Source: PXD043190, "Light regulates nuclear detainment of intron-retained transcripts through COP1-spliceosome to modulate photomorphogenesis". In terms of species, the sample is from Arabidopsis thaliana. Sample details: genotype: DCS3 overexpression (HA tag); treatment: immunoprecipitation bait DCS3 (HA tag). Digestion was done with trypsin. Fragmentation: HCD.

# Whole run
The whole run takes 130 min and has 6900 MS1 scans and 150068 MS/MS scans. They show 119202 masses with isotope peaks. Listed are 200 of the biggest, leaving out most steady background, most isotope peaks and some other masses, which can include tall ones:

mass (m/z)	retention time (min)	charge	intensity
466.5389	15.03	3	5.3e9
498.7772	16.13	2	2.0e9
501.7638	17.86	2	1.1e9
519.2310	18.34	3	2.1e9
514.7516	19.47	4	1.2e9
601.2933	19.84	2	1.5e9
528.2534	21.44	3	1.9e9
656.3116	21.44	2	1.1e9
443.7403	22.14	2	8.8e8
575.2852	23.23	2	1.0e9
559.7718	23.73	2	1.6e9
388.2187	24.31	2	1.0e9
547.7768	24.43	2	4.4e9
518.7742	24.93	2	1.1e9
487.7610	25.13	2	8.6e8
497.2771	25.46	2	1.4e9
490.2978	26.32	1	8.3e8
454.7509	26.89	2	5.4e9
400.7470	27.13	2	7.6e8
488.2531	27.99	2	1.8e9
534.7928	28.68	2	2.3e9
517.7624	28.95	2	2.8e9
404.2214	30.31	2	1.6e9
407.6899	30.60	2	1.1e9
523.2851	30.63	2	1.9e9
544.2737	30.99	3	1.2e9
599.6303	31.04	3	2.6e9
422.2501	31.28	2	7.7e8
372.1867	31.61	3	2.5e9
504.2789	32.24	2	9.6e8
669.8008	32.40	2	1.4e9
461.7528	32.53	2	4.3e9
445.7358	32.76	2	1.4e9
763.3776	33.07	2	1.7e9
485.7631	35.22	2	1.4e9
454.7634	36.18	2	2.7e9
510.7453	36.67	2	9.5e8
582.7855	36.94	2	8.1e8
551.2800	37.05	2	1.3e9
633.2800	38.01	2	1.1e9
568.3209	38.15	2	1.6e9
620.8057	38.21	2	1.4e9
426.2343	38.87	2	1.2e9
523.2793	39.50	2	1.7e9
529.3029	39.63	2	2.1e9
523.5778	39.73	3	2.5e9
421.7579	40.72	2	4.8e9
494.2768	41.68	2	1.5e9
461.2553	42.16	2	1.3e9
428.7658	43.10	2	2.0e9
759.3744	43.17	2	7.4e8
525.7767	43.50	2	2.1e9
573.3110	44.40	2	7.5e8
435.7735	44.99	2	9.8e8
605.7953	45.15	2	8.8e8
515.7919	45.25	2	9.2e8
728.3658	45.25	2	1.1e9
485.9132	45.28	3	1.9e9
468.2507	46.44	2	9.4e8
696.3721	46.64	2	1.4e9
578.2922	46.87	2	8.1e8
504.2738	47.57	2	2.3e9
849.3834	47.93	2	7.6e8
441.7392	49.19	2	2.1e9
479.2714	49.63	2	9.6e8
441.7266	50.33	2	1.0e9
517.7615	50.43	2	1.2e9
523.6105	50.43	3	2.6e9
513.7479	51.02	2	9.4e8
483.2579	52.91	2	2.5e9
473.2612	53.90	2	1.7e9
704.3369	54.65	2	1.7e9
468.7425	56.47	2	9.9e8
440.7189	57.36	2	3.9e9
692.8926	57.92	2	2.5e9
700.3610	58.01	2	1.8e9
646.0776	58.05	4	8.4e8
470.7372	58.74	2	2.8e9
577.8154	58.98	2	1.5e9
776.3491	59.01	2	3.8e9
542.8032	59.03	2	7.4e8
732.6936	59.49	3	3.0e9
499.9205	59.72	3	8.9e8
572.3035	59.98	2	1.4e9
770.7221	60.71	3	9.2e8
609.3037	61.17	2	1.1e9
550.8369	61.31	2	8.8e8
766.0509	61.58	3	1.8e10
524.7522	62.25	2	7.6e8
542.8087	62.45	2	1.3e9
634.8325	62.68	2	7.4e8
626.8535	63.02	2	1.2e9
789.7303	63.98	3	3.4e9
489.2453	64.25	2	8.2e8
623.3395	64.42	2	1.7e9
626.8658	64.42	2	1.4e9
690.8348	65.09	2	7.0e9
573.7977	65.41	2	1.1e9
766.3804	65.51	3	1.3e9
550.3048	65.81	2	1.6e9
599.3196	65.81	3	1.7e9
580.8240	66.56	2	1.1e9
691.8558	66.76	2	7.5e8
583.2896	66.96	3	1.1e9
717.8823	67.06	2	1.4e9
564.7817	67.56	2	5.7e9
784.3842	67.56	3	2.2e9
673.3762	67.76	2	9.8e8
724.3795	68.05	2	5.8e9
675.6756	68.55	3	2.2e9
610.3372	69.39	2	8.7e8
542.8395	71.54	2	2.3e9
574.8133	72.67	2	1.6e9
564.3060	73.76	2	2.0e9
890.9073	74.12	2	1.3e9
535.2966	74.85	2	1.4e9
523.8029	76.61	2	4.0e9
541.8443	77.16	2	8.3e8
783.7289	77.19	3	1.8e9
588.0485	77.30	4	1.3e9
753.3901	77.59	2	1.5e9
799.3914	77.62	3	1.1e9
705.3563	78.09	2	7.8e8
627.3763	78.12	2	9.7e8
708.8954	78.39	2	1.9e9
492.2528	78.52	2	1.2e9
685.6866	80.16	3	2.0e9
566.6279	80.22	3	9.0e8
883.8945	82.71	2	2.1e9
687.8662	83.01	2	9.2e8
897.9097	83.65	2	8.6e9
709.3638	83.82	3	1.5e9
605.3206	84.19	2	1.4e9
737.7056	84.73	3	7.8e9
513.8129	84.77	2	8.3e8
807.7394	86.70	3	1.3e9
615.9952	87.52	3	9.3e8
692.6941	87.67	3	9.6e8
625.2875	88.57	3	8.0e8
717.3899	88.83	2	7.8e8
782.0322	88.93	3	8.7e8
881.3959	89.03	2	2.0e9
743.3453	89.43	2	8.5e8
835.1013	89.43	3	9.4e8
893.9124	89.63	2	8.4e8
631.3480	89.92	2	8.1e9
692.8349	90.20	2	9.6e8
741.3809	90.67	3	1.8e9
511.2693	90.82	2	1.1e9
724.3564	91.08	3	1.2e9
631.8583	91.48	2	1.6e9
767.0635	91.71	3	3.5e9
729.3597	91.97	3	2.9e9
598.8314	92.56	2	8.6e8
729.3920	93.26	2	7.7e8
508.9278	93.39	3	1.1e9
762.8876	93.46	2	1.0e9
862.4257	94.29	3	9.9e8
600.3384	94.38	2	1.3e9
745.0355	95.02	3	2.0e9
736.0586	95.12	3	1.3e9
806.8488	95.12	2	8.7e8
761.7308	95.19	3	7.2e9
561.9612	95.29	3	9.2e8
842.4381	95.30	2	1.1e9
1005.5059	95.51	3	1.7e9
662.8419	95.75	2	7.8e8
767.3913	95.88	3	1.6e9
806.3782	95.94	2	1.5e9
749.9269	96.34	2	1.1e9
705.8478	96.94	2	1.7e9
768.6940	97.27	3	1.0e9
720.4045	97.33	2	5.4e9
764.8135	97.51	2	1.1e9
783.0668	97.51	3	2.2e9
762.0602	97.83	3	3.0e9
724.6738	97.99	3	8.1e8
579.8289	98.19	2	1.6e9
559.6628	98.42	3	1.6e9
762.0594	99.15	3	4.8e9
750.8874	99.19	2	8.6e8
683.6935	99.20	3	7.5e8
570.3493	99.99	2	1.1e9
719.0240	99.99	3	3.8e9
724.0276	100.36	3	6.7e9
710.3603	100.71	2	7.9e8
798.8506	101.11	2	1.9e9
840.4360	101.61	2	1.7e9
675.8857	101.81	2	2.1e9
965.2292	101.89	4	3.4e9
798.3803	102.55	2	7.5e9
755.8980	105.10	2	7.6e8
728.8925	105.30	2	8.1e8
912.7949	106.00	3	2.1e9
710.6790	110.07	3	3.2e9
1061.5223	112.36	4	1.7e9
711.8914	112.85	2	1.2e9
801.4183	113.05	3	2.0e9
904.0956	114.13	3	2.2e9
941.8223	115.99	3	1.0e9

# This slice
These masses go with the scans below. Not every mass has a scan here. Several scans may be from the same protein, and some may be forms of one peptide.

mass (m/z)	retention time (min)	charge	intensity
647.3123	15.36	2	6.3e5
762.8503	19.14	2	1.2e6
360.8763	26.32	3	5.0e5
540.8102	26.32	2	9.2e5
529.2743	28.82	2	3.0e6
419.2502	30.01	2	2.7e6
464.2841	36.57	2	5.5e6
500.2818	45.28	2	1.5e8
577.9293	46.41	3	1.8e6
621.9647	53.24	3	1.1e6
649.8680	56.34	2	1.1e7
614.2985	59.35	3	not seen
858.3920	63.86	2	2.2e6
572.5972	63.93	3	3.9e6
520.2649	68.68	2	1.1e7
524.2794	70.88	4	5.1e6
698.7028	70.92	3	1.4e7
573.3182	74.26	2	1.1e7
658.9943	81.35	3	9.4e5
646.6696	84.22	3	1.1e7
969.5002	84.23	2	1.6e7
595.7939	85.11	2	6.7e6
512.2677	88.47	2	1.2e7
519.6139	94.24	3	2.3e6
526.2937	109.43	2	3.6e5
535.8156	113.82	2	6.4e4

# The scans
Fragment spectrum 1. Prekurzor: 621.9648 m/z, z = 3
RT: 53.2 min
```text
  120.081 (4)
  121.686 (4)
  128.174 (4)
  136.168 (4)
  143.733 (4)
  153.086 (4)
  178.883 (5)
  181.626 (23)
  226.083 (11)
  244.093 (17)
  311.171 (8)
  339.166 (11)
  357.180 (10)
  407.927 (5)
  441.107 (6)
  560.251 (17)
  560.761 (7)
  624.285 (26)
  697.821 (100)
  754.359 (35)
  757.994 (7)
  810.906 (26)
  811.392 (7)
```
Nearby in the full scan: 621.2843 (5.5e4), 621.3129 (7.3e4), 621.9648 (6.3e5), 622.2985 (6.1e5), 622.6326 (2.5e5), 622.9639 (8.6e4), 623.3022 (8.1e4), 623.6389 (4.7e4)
Proposed sequence: ENLIFQSGGDREEVDR 0.90
Identified fragments:
697.821 y12++
754.359 y13++
624.285 y11++
810.906 y14++
244.093 b2+
560.251 y10++
339.166 b3-H2O+
226.083 b2-H2O+
357.180 b3+
120.081 F immonium

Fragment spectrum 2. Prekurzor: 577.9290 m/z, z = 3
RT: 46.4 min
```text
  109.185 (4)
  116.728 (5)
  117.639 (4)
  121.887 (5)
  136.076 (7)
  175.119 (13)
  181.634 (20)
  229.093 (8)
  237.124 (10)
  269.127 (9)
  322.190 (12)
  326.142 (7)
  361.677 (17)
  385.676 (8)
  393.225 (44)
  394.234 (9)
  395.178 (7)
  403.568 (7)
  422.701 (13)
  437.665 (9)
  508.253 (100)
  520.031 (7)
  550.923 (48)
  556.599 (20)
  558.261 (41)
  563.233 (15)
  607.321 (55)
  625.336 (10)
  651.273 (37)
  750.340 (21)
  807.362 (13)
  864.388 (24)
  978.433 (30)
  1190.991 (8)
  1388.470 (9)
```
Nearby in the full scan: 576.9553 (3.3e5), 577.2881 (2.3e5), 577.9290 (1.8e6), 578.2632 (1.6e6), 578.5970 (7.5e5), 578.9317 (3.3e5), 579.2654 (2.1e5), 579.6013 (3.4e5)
Proposed sequence: TYRDDVGGNM(ox)VDAFR 0.99
Identified fragments:
508.253 y4+
607.321 y5+
393.225 y3+
651.273 b5+
978.433 b9+
864.388 b8+
750.340 b6+
556.599 prec-CH4SO+++
563.233 b10++
175.119 y1+
807.362 b7+
322.190 y2+
237.124 a2+
229.093 int. GGN
326.142 b5++
395.178 b7-H2O++
136.076 Y immonium

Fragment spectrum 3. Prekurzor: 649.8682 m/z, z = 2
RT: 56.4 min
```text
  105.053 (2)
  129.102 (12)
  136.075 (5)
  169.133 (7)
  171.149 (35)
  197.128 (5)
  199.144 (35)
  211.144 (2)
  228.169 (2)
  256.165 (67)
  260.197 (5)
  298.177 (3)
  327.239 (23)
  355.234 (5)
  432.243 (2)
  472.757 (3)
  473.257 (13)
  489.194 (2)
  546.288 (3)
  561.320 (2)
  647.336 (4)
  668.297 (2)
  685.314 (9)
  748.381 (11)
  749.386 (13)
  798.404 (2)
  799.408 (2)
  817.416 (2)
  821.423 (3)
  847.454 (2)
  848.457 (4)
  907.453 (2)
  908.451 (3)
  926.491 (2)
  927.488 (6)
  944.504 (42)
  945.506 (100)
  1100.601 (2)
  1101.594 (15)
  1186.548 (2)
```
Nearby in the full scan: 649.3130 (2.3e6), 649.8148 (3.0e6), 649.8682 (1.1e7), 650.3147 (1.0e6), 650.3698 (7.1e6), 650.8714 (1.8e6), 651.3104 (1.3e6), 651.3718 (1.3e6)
Proposed sequence: VVGVPVTTNGDLK 0.99
Identified fragments:
256.165 b3+
944.504 y9+
171.149 a2+
199.144 b2+
327.239 a4+
129.102 y1-H2O+
748.381 y7+
169.133 int. VP-CO
355.234 b4+
260.197 y2+
197.128 int. VP
647.336 y6+
546.288 y5+
472.757 y9++
298.177 int. PVT
432.243 y4+
926.491 y9-H2O+
1100.601 y11+
847.454 y8+
228.169 a3+

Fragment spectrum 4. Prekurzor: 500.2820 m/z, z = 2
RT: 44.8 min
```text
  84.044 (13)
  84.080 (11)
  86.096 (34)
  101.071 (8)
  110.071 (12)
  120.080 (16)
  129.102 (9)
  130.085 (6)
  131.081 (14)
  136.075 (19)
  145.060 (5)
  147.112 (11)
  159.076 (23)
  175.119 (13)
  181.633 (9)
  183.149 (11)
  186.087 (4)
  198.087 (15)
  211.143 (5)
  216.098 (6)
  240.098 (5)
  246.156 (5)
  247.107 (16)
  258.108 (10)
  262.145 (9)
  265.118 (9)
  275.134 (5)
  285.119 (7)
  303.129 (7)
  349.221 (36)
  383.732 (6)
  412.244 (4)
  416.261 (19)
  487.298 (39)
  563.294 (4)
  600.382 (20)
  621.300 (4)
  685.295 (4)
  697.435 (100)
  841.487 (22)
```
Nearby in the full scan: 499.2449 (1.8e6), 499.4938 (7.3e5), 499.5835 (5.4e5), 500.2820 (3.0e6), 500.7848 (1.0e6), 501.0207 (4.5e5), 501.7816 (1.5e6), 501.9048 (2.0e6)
Proposed sequence: ASGSPLAGIAR 0.99
Identified fragments:
697.435 y7+
487.298 y5+
349.221 y7++
86.096 L/I immonium
159.076 b2+
841.487 y9+
600.382 y6+
416.261 y4+
198.087 b3-H2O+
131.081 a2+
175.119 y1+
183.149 int. PL-CO
285.119 b4-H2O+
303.129 b4+
383.732 y8-H2O++
216.098 b3+
145.060 int. SG
211.143 int. PL
246.156 y2+
275.134 a4+
412.244 y9-H2O++

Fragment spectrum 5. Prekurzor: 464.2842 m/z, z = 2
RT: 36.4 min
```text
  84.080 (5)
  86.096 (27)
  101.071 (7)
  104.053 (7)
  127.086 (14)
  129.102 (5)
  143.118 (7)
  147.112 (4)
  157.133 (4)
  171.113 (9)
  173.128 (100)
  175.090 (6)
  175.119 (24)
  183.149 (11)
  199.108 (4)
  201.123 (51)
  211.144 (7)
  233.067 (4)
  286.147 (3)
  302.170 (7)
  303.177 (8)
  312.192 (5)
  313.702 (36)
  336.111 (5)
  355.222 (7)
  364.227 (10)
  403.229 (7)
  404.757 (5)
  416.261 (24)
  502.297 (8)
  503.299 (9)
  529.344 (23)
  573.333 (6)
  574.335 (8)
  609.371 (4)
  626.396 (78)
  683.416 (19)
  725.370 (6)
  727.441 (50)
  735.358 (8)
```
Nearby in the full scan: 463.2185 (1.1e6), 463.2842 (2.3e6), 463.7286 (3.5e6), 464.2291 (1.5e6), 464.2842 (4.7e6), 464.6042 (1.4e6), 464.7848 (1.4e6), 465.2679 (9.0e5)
Proposed sequence: TVTPIIQR 0.99
Identified fragments:
173.128 a2+
626.396 y5+
201.123 b2+
727.441 y6+
313.702 y5++
86.096 L/I immonium
416.261 y3+
175.119 y1+
529.344 y4+
183.149 int. PI-CO
364.227 y6++
171.113 int. TP-CO
303.177 y2+
355.222 y6-H2O++
302.170 b3+
101.071 Q immonium
211.144 int. PI
404.757 y7-H2O++
312.192 int. TPI
609.371 y5-NH3+
199.108 int. TP
286.147 y2-NH3+

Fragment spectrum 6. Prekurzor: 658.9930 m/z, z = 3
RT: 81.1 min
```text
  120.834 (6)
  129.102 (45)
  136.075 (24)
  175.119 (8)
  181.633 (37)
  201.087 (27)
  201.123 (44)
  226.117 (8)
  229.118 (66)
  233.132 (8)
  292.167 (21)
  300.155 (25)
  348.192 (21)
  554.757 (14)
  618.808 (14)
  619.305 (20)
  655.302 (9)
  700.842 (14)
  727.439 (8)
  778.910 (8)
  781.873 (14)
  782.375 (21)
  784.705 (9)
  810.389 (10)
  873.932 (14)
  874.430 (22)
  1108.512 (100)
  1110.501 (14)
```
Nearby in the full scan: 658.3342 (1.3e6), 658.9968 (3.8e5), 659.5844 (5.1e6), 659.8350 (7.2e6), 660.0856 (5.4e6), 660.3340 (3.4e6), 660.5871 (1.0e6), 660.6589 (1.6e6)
Proposed sequence: VEAIYYKPQEVYDAMR 0.90
Identified fragments:
1108.512 y9+
229.118 b2+
201.123 a2+
201.087 int. EA
300.155 b3+
136.075 Y immonium
874.430 y14++ isotope
348.192 int. AIY
782.375 y12++ isotope
292.167 int. YK
619.305 y10++ isotope
781.873 y12++
554.757 y9++
873.932 y14++
618.808 y10++
175.119 y1+
226.117 int. PQ

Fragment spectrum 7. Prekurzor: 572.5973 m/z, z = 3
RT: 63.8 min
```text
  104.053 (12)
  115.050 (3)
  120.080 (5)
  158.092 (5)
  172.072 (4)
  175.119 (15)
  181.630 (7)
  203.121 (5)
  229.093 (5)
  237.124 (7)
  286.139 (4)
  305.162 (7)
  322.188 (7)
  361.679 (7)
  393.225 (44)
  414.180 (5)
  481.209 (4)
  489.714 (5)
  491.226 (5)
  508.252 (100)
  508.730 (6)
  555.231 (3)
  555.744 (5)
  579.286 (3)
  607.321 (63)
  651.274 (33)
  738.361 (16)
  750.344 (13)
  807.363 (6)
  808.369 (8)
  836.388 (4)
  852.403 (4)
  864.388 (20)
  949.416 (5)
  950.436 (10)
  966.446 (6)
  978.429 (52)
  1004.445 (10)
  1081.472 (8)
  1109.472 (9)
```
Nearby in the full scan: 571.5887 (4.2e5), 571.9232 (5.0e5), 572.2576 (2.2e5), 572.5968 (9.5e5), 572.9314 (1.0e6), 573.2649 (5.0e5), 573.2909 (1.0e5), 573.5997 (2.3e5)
Compared with scan 2, this peptide measures about 16.00 Da lighter. The peaks in common include scan 2's b7+, b8+, b9+, y1+, y2+, y3+, y4+ and y5+.
Proposed sequence: TYRDDVGGNMVDAFR 0.99
Identified fragments:
508.252 y4+
607.321 y5+
978.429 b9+
393.225 y3+
651.274 b5+
864.388 b8+
738.361 y6+
175.119 y1+
750.344 b6+
104.053 M immonium
950.436 a9+
1109.472 b10+
1081.472 a10+
305.162 y2-NH3+
237.124 a2+
322.188 y2+
807.363 b7+
966.446 y9+
120.080 F immonium
229.093 int. GGN
158.092 y1-NH3+
489.714 b9++
949.416 y9-NH3+
491.226 y4-NH3+
852.403 y7+
481.209 b9-NH3++
836.388 a8+
172.072 int. GN
286.139 int. VDA
115.050 int. GG

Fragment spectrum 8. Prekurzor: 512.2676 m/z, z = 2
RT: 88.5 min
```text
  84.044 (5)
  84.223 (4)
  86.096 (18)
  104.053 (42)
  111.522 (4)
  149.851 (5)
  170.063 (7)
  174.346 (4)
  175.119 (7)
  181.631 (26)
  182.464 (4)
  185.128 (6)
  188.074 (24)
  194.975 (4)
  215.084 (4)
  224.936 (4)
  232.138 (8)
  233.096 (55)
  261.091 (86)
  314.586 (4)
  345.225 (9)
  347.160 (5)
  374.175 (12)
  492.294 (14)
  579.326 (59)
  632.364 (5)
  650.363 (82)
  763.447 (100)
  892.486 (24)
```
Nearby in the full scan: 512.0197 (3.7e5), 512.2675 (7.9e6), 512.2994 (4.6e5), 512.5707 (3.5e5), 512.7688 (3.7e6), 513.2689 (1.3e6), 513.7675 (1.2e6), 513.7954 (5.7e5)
Proposed sequence: MELASFLGR 0.99
Identified fragments:
763.447 y7+
261.091 b2+
650.363 y6+
579.326 y5+
233.096 a2+
104.053 M immonium
892.486 y8+
86.096 L/I immonium
492.294 y4+
374.175 b3+
345.225 y3+
232.138 y2+
175.119 y1+
185.128 int. LA
84.044 E-H2O immonium

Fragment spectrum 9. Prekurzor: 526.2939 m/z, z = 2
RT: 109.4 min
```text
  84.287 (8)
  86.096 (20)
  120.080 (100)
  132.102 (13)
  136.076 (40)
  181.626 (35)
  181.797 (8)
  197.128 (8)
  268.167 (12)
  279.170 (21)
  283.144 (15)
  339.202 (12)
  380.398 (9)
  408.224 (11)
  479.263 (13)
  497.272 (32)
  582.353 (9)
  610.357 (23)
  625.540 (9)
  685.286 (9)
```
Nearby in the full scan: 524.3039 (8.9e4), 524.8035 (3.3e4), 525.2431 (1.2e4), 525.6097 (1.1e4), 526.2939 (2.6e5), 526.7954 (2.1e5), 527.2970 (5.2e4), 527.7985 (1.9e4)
Proposed sequence: PVAASAIYFL 0.99
Identified fragments:
120.080 F immonium
136.076 Y immonium
497.272 b6+
610.357 b7+
279.170 y2+
86.096 L/I immonium
479.263 b6-H2O+
132.102 y1+
339.202 b4+
268.167 b3+
408.224 b5-H2O+
197.128 b2+

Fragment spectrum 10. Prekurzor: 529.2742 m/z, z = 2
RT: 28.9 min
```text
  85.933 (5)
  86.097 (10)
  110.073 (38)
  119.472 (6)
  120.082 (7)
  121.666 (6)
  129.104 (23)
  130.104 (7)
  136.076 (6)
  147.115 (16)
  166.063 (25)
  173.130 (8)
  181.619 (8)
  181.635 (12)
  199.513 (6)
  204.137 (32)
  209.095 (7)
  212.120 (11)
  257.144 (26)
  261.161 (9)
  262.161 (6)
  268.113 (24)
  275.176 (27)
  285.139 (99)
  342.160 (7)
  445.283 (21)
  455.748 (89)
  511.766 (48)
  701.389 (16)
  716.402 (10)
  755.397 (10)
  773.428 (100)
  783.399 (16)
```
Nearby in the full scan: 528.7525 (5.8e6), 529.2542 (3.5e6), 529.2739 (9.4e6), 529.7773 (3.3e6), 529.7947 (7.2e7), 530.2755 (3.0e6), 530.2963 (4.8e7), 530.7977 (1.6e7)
Proposed sequence: FHGGVDGLAGK 0.99
Identified fragments:
773.428 y9+
285.139 b2+
455.748 y10++
110.073 H immonium
204.137 y2+
275.176 y3+
257.144 a2+
129.104 y1-H2O+
445.283 y5+
147.115 y1+
86.097 L/I immonium
716.402 y8+
342.160 b3+
120.082 F immonium

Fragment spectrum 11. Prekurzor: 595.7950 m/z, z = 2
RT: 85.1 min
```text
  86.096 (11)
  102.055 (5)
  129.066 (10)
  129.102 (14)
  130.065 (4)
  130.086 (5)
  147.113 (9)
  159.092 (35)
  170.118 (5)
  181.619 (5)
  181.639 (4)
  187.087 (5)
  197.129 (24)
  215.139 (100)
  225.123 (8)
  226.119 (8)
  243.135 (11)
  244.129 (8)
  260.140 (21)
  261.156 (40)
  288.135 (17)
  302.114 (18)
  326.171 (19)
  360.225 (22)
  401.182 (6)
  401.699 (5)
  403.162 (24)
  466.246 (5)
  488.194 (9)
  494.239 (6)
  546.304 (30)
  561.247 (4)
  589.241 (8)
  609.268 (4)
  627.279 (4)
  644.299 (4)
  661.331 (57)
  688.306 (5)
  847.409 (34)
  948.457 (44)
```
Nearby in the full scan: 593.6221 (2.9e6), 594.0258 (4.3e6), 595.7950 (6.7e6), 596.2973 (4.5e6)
Proposed sequence: EITWDWVNK 0.99
Identified fragments:
215.139 a2+
661.331 y5+
948.457 y7+
261.156 y2+
159.092 W immonium
847.409 y6+
546.304 y4+
403.162 int. TWD
360.225 y3+
260.140 int. TW-CO
326.171 b3-H2O+
302.114 int. WD
288.135 int. TW
129.102 y1-H2O+
86.096 L/I immonium
243.135 b2+
147.113 y1+
488.194 int. WDW
225.123 b2-H2O+
244.129 y2-NH3+
589.241 int. TWDW
401.182 int. DWV
130.086 y1-NH3+
102.055 a1+
644.299 y5-NH3+
627.279 b5-H2O+

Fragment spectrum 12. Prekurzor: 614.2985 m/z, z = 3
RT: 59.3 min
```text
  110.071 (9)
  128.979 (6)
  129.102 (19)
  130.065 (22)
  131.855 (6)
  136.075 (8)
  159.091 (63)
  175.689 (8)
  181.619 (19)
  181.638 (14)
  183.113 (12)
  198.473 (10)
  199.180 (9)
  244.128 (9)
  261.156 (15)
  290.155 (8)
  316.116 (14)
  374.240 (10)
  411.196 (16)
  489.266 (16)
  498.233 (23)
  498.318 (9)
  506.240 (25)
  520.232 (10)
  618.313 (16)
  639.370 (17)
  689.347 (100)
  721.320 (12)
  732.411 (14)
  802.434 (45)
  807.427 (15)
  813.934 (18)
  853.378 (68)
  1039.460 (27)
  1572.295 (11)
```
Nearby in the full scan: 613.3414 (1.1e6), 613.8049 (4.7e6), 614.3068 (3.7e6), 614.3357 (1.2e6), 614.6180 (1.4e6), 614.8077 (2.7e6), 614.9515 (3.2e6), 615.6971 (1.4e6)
Proposed sequence: TTAHSPSGNWLAEDLNK 0.99
Identified fragments:
689.347 y6+
853.378 b9+
159.091 W immonium
802.434 y7+
1039.460 b10+
498.233 b5+
129.102 y1-H2O+
489.266 y4+
411.196 b4+
618.313 y5+
261.156 y2+
316.116 int. AED
721.320 b8-H2O+
374.240 y3+
520.232 b10++
244.128 y2-NH3+
110.071 H immonium

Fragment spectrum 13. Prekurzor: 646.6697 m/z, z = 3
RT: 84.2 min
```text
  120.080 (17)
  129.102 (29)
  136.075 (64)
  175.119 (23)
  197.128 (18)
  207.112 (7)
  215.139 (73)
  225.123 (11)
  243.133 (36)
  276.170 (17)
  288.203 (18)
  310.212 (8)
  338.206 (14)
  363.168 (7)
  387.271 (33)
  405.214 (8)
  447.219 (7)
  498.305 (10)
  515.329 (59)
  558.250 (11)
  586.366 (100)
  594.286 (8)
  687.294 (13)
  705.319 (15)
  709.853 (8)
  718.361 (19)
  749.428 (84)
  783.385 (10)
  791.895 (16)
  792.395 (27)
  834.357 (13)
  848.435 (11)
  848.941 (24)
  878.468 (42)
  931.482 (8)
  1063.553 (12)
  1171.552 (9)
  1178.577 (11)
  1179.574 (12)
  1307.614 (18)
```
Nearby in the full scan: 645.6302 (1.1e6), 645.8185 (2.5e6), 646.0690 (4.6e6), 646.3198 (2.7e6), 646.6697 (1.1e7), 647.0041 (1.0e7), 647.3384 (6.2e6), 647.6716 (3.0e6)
Proposed sequence: ELIFKEDGQEYAQVLR 0.99
Identified fragments:
586.366 y5+
749.428 y6+
215.139 a2+
136.075 Y immonium
515.329 y4+
878.468 y7+
243.133 b2+
387.271 y3+
792.395 y13++ isotope
175.119 y1+
718.361 y12++
1307.614 y11+
288.203 y2+
120.080 F immonium
276.170 int. FK
791.895 y13++
338.206 b3-H2O+
1063.553 y9+
1179.574 y10+ isotope
848.435 y14++
225.123 b2-H2O+
1178.577 y10+
783.385 y13-NH3++
498.305 y4-NH3+
1171.552 b10-H2O+
709.853 y12-NH3++
405.214 int. FKE
363.168 int. YAQ

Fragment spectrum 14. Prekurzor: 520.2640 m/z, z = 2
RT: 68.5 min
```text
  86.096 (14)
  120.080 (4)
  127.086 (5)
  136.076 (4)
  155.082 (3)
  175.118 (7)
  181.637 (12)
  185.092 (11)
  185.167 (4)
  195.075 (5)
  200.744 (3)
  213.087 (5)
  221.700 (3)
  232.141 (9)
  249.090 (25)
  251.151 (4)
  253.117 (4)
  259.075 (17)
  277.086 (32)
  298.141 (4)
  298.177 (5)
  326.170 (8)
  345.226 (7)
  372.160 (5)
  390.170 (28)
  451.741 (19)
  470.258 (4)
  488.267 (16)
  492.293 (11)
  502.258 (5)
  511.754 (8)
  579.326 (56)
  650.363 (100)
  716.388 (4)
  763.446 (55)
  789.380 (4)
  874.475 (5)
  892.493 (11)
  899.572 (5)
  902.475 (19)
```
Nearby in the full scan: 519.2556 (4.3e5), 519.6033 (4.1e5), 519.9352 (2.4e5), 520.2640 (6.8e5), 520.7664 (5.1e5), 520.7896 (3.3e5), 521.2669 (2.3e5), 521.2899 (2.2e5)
Compared with scan 8, this peptide measures about 15.99 Da heavier. The peaks in common include that scan's y1+, y2+, y3+, y4+, y5+, y6+, y7+ and y8+. Moved by the same mass: scan 8's b2+ to 277.086, b3+ to 390.170.
Proposed sequence: M(ox)ELASFLGR 0.99
Identified fragments:
650.363 y6+
579.326 y5+
763.446 y7+
277.086 b2+
390.170 b3+
249.090 a2+
259.075 b2-H2O+
488.267 prec-CH4SO++
86.096 L/I immonium
892.493 y8+
492.293 y4+
232.141 y2+
326.170 b3-CH4SO+
511.754 prec-NH3++
175.118 y1+
345.226 y3+
213.087 b2-CH4SO+
372.160 b3-H2O+
874.475 y8-H2O+
120.080 F immonium

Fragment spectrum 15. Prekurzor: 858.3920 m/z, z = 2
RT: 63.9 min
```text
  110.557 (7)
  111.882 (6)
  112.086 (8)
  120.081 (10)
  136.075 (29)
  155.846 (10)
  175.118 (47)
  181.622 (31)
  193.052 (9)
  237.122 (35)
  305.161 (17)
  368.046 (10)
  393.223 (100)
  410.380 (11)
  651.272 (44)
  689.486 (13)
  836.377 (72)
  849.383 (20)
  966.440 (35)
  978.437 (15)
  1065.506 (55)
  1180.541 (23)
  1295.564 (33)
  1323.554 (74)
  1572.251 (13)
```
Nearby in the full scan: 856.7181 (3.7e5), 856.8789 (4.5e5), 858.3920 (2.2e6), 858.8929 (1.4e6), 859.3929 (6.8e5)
The same neutral mass as scan 7, at another charge and at about the same time. Shared peaks include that scan's b5+, b9+, y1+, y3+ and y9+.
Proposed sequence: TYRDDVGGNMVDAFR 0.99
Identified fragments:
393.223 y3+
1323.554 b12+
1065.506 y10+
175.118 y1+
651.272 b5+
966.440 y9+
237.122 a2+
1295.564 y12+
136.075 Y immonium
1180.541 y11+
849.383 prec-H2O++
305.161 y2-NH3+
978.437 b9+
120.081 F immonium
112.086 R-NH3 immonium

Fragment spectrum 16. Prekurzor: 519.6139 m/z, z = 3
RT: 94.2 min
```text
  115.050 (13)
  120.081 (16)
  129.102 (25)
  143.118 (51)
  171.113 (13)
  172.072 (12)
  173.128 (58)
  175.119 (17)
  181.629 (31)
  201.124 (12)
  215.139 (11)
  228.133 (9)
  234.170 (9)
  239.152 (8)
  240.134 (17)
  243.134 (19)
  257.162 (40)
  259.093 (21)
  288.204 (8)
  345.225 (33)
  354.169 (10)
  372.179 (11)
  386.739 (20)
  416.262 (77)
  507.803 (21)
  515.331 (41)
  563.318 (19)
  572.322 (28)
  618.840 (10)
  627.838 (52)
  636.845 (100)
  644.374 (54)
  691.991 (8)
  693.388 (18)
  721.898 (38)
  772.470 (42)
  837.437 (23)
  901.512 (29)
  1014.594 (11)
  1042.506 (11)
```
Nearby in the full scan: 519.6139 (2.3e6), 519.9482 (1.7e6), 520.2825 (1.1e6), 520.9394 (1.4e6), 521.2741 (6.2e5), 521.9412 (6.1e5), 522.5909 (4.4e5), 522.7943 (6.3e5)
Proposed sequence: GGGIEELEKEVAGLR 0.99
Identified fragments:
636.845 y11++
416.262 y4+
644.374 y6+
627.838 y11-H2O++
143.118 int. GI-CO
772.470 y7+
515.331 y5+
721.898 y13++
345.225 y3+
901.512 y8+
572.322 y10++
507.803 y9++
259.093 int. EE
386.739 y7++
243.134 int. IE
563.318 y10-H2O++
693.388 y12++
175.119 y1+
171.113 int. GI
115.050 b2+
172.072 b3+
215.139 int. IE-CO
372.179 int. IEE
1042.506 b10+
1014.594 y9+
354.169 int. IEE-H2O
228.133 int. GGI
288.204 y2+

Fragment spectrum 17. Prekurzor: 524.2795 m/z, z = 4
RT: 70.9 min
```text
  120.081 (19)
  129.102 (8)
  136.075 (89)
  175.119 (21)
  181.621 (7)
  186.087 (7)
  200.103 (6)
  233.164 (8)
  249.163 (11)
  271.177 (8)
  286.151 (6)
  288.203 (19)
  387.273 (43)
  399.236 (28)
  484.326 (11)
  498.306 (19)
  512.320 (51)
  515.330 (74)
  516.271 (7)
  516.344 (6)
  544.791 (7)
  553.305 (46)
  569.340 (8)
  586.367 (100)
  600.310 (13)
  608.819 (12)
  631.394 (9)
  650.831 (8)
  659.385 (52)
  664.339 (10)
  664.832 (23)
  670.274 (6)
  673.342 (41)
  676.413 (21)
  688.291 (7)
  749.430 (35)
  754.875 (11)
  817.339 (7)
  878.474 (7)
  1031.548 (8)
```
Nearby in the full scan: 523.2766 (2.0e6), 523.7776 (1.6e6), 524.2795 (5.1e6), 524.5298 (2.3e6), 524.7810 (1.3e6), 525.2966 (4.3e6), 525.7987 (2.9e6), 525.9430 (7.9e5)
Relative to scan 13, the neutral mass is about 156.10 Da heavier. The peaks in common include that scan's y1+, y2+, y3+, y4+, y5+, y6+ and y7+. Shifted by that mass: that scan's b2+ to 399.236 (b3+ here).
Proposed sequence: RELIFKEDGQEYAQVLR 0.99
Identified fragments:
586.367 y5+
136.075 Y immonium
515.330 y4+
659.385 b5+
512.320 b4+
387.273 y3+
673.342 b11++
749.430 y6+
399.236 b3+
664.832 b11-NH3++
175.119 y1+
288.203 y2+
120.081 F immonium
498.306 y4-NH3+
600.310 b10-NH3++
608.819 b10++
484.326 a4+
754.875 b12++
664.339 b11-H2O++
631.394 a5+
271.177 y2-NH3+
1031.548 b8+
569.340 y5-NH3+
878.474 y7+
544.791 b9++
186.087 int. GQ
286.151 b2+
200.103 int. AQ

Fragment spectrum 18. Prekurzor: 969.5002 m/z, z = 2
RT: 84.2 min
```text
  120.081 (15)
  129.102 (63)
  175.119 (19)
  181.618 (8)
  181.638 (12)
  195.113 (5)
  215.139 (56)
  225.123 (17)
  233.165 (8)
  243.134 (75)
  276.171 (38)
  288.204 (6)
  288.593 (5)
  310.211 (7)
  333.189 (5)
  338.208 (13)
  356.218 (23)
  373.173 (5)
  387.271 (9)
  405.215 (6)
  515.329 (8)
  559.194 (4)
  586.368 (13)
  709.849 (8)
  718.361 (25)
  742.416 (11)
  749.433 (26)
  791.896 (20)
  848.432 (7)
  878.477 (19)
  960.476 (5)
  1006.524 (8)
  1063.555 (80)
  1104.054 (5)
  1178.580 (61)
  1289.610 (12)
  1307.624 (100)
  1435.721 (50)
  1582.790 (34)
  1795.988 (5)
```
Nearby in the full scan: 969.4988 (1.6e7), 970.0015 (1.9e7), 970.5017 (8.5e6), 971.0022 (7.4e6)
Same neutral mass as scan 13, at another charge and at about the same time. Recurring here: that scan's y6+, y7+, y9+, y10+, y11+, y12++, y13++ and y14++.
Proposed sequence: ELIFKEDGQEYAQVLR 0.99
Identified fragments:
1307.624 y11+
1063.555 y9+
243.134 b2+
1178.580 y10+
215.139 a2+
1435.721 y12+
276.171 int. FK
1582.790 y13+
749.433 y6+
718.361 y12++
356.218 b3+
791.896 y13++
175.119 y1+
878.477 y7+
225.123 b2-H2O+
120.081 F immonium
586.368 y5+
338.208 b3-H2O+
1289.610 y11-H2O+
742.416 b6-H2O+
387.271 y3+
1006.524 y8+
515.329 y4+
709.849 y12-NH3++
848.432 y14++
288.204 y2+
405.215 int. FKE
373.173 int. KED

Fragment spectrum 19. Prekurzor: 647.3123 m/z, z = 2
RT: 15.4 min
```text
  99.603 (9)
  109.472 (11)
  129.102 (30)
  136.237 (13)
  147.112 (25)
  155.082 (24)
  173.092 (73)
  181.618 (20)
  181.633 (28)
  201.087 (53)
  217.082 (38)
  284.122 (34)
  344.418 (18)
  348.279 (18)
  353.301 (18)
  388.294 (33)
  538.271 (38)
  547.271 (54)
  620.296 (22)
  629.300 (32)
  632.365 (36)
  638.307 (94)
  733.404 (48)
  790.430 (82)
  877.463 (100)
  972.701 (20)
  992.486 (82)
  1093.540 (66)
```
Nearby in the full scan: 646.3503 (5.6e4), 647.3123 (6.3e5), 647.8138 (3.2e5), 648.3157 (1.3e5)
Proposed sequence: EATDSGTEDLKK 0.99
Identified fragments:
877.463 y8+
638.307 prec-H2O++
992.486 y9+
790.430 y7+
173.092 a2+
1093.540 y10+
547.271 y10++
201.087 b2+
733.404 y6+
538.271 y10-H2O++
217.082 int. TD
632.365 y5+
284.122 b3-H2O+
388.294 y3+
129.102 y1-H2O+
147.112 y1+

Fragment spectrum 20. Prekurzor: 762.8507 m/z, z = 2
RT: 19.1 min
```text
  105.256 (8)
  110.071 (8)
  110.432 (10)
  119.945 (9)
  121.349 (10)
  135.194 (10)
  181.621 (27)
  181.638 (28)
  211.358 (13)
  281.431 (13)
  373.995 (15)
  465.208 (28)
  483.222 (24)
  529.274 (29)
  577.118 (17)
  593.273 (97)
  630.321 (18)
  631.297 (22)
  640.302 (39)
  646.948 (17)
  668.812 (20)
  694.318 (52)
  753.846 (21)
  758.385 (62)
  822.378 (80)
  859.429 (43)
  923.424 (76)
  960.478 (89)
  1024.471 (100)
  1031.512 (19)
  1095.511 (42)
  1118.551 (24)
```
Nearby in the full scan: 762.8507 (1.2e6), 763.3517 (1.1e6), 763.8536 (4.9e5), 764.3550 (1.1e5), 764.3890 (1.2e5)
Proposed sequence: TSGPSATTGATPSSM(ox)R 0.99
Identified fragments:
1024.471 y10+
593.273 y5+
960.478 y10-CH4SO+
822.378 y8+
923.424 y9+
758.385 y8-CH4SO+
694.318 y6+
859.429 y9-CH4SO+
1095.511 y11+
640.302 y13++
529.274 y5-CH4SO+
483.222 b6-H2O+
1118.551 y12-CH4SO+
631.297 y13-H2O++
753.846 prec-H2O++
668.812 y14++
1031.512 y11-CH4SO+
630.321 y6-CH4SO+

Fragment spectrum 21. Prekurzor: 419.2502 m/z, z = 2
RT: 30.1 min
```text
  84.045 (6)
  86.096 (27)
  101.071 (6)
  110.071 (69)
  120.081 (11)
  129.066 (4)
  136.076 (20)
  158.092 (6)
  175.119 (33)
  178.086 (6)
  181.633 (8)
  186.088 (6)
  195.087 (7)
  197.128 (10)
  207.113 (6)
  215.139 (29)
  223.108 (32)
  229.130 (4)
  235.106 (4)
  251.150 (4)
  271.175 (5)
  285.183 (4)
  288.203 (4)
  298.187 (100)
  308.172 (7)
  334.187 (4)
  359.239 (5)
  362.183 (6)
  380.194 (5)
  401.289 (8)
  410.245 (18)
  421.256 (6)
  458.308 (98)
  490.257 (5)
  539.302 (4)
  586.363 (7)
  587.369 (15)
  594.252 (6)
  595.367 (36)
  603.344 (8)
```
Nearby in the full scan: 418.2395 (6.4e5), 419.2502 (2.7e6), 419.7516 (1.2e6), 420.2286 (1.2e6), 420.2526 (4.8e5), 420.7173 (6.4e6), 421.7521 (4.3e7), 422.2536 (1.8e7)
Proposed sequence: EIHGLLR 0.95
Identified fragments:
298.187 y5++
458.308 y4+
110.071 H immonium
595.367 y5+
175.119 y1+
215.139 a2+
86.096 L/I immonium
410.245 prec-H2O++
401.289 y3+
308.172 int. IHG
195.087 int. HG
362.183 b3-H2O+
84.045 E-H2O immonium
158.092 y1-NH3+
421.256 int. IHGL
380.194 b3+
271.175 y2-NH3+
251.150 int. IH
288.203 y2+

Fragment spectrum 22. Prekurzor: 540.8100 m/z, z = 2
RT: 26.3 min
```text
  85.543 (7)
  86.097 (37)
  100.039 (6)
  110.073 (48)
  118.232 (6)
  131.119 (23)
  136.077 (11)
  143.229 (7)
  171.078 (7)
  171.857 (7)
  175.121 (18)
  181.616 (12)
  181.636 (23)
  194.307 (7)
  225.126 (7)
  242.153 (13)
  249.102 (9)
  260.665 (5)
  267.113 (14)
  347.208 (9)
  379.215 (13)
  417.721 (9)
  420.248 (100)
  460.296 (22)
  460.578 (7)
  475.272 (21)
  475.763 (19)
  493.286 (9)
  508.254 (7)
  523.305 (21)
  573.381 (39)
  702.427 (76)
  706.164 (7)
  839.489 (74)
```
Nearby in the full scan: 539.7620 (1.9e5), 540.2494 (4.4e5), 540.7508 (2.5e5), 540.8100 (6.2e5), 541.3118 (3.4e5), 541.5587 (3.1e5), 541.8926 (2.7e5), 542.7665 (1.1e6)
Proposed sequence: LQHELITAR 0.99
Identified fragments:
420.248 y7++
702.427 y6+
839.489 y7+
110.073 H immonium
573.381 y5+
86.097 L/I immonium
460.296 y4+
475.272 y8-H2O++
475.763 y8-NH3++
175.121 y1+
267.113 int. HE
242.153 b2+
379.215 b3+
249.102 int. HE-H2O
347.208 y3+
493.286 int. HELI
225.126 b2-NH3+

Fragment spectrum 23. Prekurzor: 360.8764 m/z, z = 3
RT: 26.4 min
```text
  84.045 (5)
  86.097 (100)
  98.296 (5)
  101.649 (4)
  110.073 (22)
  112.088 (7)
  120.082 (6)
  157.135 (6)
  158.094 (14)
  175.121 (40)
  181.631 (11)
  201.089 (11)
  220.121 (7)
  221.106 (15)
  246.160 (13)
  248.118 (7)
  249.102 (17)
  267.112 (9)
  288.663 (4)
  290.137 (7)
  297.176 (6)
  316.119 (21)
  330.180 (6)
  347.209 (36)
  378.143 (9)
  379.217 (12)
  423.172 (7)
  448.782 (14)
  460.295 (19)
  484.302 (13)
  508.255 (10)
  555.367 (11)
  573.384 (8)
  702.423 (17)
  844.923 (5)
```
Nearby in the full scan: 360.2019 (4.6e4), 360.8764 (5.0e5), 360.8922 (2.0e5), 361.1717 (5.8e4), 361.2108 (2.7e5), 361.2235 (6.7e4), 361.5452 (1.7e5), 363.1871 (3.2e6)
The same neutral mass as scan 22, at another charge and at about the same time. Shared peaks include scan 22's b3+, y1+, y3+, y4+, y5+ and y6+.
Proposed sequence: LQHELITAR 0.99
Identified fragments:
86.097 L/I immonium
175.121 y1+
347.209 y3+
110.073 H immonium
460.295 y4+
249.102 int. HE-H2O
702.423 y6+
158.094 y1-NH3+
246.160 y2+
379.217 b3+
555.367 y5-H2O+
508.255 b4+
267.112 int. HE
573.384 y5+
112.088 R-NH3 immonium
330.180 y3-NH3+
84.045 E-H2O immonium

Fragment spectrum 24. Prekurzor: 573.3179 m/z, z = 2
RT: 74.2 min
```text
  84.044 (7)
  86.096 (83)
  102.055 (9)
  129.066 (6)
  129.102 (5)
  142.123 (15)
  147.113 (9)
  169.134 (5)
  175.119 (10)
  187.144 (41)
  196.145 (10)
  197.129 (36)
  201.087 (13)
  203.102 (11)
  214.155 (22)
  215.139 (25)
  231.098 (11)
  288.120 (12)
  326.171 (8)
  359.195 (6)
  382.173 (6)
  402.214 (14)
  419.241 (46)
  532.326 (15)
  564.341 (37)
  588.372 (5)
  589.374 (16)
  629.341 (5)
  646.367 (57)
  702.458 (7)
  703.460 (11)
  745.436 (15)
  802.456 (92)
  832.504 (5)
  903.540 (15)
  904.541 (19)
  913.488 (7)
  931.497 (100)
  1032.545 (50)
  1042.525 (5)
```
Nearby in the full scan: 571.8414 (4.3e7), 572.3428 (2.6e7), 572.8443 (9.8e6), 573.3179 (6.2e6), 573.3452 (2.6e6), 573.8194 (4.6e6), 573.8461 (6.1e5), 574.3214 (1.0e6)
Proposed sequence: ITEGVNLPFR 0.99
Identified fragments:
931.497 y8+
802.456 y7+
86.096 L/I immonium
646.367 y5+
1032.545 y9+
419.241 y3+
187.144 a2+
197.129 b2-H2O+
215.139 b2+
532.326 y4+
745.436 y6+
402.214 y3-NH3+
288.120 int. TEG
203.102 int. TE-CO
231.098 int. TE
175.119 y1+
102.055 E immonium
326.171 b3-H2O+
913.488 y8-H2O+
84.044 E-H2O immonium
629.341 y5-NH3+

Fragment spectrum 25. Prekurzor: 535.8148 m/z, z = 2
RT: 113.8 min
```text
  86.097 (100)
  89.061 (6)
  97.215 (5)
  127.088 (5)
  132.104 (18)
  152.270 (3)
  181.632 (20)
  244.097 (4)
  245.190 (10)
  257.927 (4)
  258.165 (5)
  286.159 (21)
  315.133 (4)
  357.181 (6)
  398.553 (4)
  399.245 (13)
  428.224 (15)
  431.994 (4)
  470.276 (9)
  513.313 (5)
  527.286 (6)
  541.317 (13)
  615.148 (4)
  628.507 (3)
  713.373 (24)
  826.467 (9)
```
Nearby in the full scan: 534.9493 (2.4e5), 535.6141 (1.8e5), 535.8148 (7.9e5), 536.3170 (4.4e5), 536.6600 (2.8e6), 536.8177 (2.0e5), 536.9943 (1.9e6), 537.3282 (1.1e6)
Proposed sequence: VWIAAGDIIL 0.99
Identified fragments:
86.097 L/I immonium
713.373 b7+
286.159 b2+
132.104 y1+
541.317 b5+
399.245 b3+
245.190 y2+
357.181 int. AGDI
258.165 a2+
315.133 int. AAGD
244.097 int. AGD

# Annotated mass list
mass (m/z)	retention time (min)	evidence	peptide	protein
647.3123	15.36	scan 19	EATDSGTEDLKK	FIS1A
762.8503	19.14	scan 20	TSGPSATTGATPSSM(ox)R	AT3g02420/F16B3_5 (Q9M898)
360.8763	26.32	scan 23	LQHELITAR	PMD2
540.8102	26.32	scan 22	LQHELITAR	PMD2
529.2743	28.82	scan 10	FHGGVDGLAGK	ACA2
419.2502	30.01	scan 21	EIHGLLR	PFP-ALPHA1
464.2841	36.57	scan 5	TVTPIIQR	AT3g02420/F16B3_5 (Q9M898)
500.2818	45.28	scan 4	ASGSPLAGIAR	NPF2.10
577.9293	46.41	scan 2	TYRDDVGGNM(ox)VDAFR	AP2M
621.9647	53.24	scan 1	ENLIFQSGGDREEVDR	Exocyst subunit Exo70 family protein (A0A7G2E4G3)
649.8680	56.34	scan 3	VVGVPVTTNGDLK	PFP-ALPHA1
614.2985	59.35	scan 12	TTAHSPSGNWLAEDLNK	NPF2.10
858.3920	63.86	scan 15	TYRDDVGGNMVDAFR	AP2M
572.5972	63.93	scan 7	TYRDDVGGNMVDAFR	AP2M
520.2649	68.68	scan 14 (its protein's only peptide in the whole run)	M(ox)ELASFLGR	HR-like lesion-inducing protein-like protein (A0A654FP79) (rests on one peptide)
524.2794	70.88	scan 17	RELIFKEDGQEYAQVLR	MXH1.2
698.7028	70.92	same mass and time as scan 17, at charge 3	RELIFKEDGQEYAQVLR	MXH1.2
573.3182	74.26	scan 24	ITEGVNLPFR	AP2M
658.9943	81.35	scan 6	VEAIYYKPQEVYDAMR	TIF3C1
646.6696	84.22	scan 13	ELIFKEDGQEYAQVLR	MXH1.2
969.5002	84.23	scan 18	ELIFKEDGQEYAQVLR	MXH1.2
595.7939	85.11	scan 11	EITWDWVNK	TIF3C1
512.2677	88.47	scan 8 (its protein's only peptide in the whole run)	MELASFLGR	HR-like lesion-inducing protein-like protein (A0A654FP79) (rests on one peptide)
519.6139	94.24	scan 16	GGGIEELEKEVAGLR	PMD2
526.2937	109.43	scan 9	PVAASAIYFL	AP2M
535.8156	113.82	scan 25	VWIAAGDIIL	MXH1.2

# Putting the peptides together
- Scans 2, 7, 9, 15 and 24: 3 peptides of AP-2 complex subunit mu (AP2M, O23140). These scans cover residues 2-11, 22-36 and 284-293 of its 438 residues.
- Scans 3 and 21: 2 peptides of Pyrophosphate--fructose 6-phosphate 1-phosphotransferase subunit alpha 1 (PFP-ALPHA1, Q9SYP2). These scans cover residues 212-224 and 341-347 of its 614 residues.
- Scans 4 and 12: 2 peptides of Protein NRT1/ PTR FAMILY 2.10 (NPF2.10, Q944G5). These scans cover residues 279-289 and 561-577 of its 636 residues.
- Scans 5 and 20: 2 peptides of AT3g02420/F16B3_5 (At3g02420, Q9M898). These scans cover residues 108-123 and 323-330 of its 348 residues.
- Scans 6 and 11: 2 peptides of Eukaryotic translation initiation factor 3 subunit C (TIF3C1, O49160). These scans cover residues 236-244 and 419-434 of its 900 residues.
- Scans 13, 17, 18 and 25: 3 peptides of Eukaryotic translation initiation factor 4C (MXH1.2, F4K1D3). These scans cover residues 24-40 and 69-78 of its 150 residues.
- Scans 16, 22 and 23: 2 peptides of Peroxisomal and mitochondrial division factor 2 (PMD2, Q9SHJ6). These scans cover residues 114-122 and 143-157 of its 323 residues.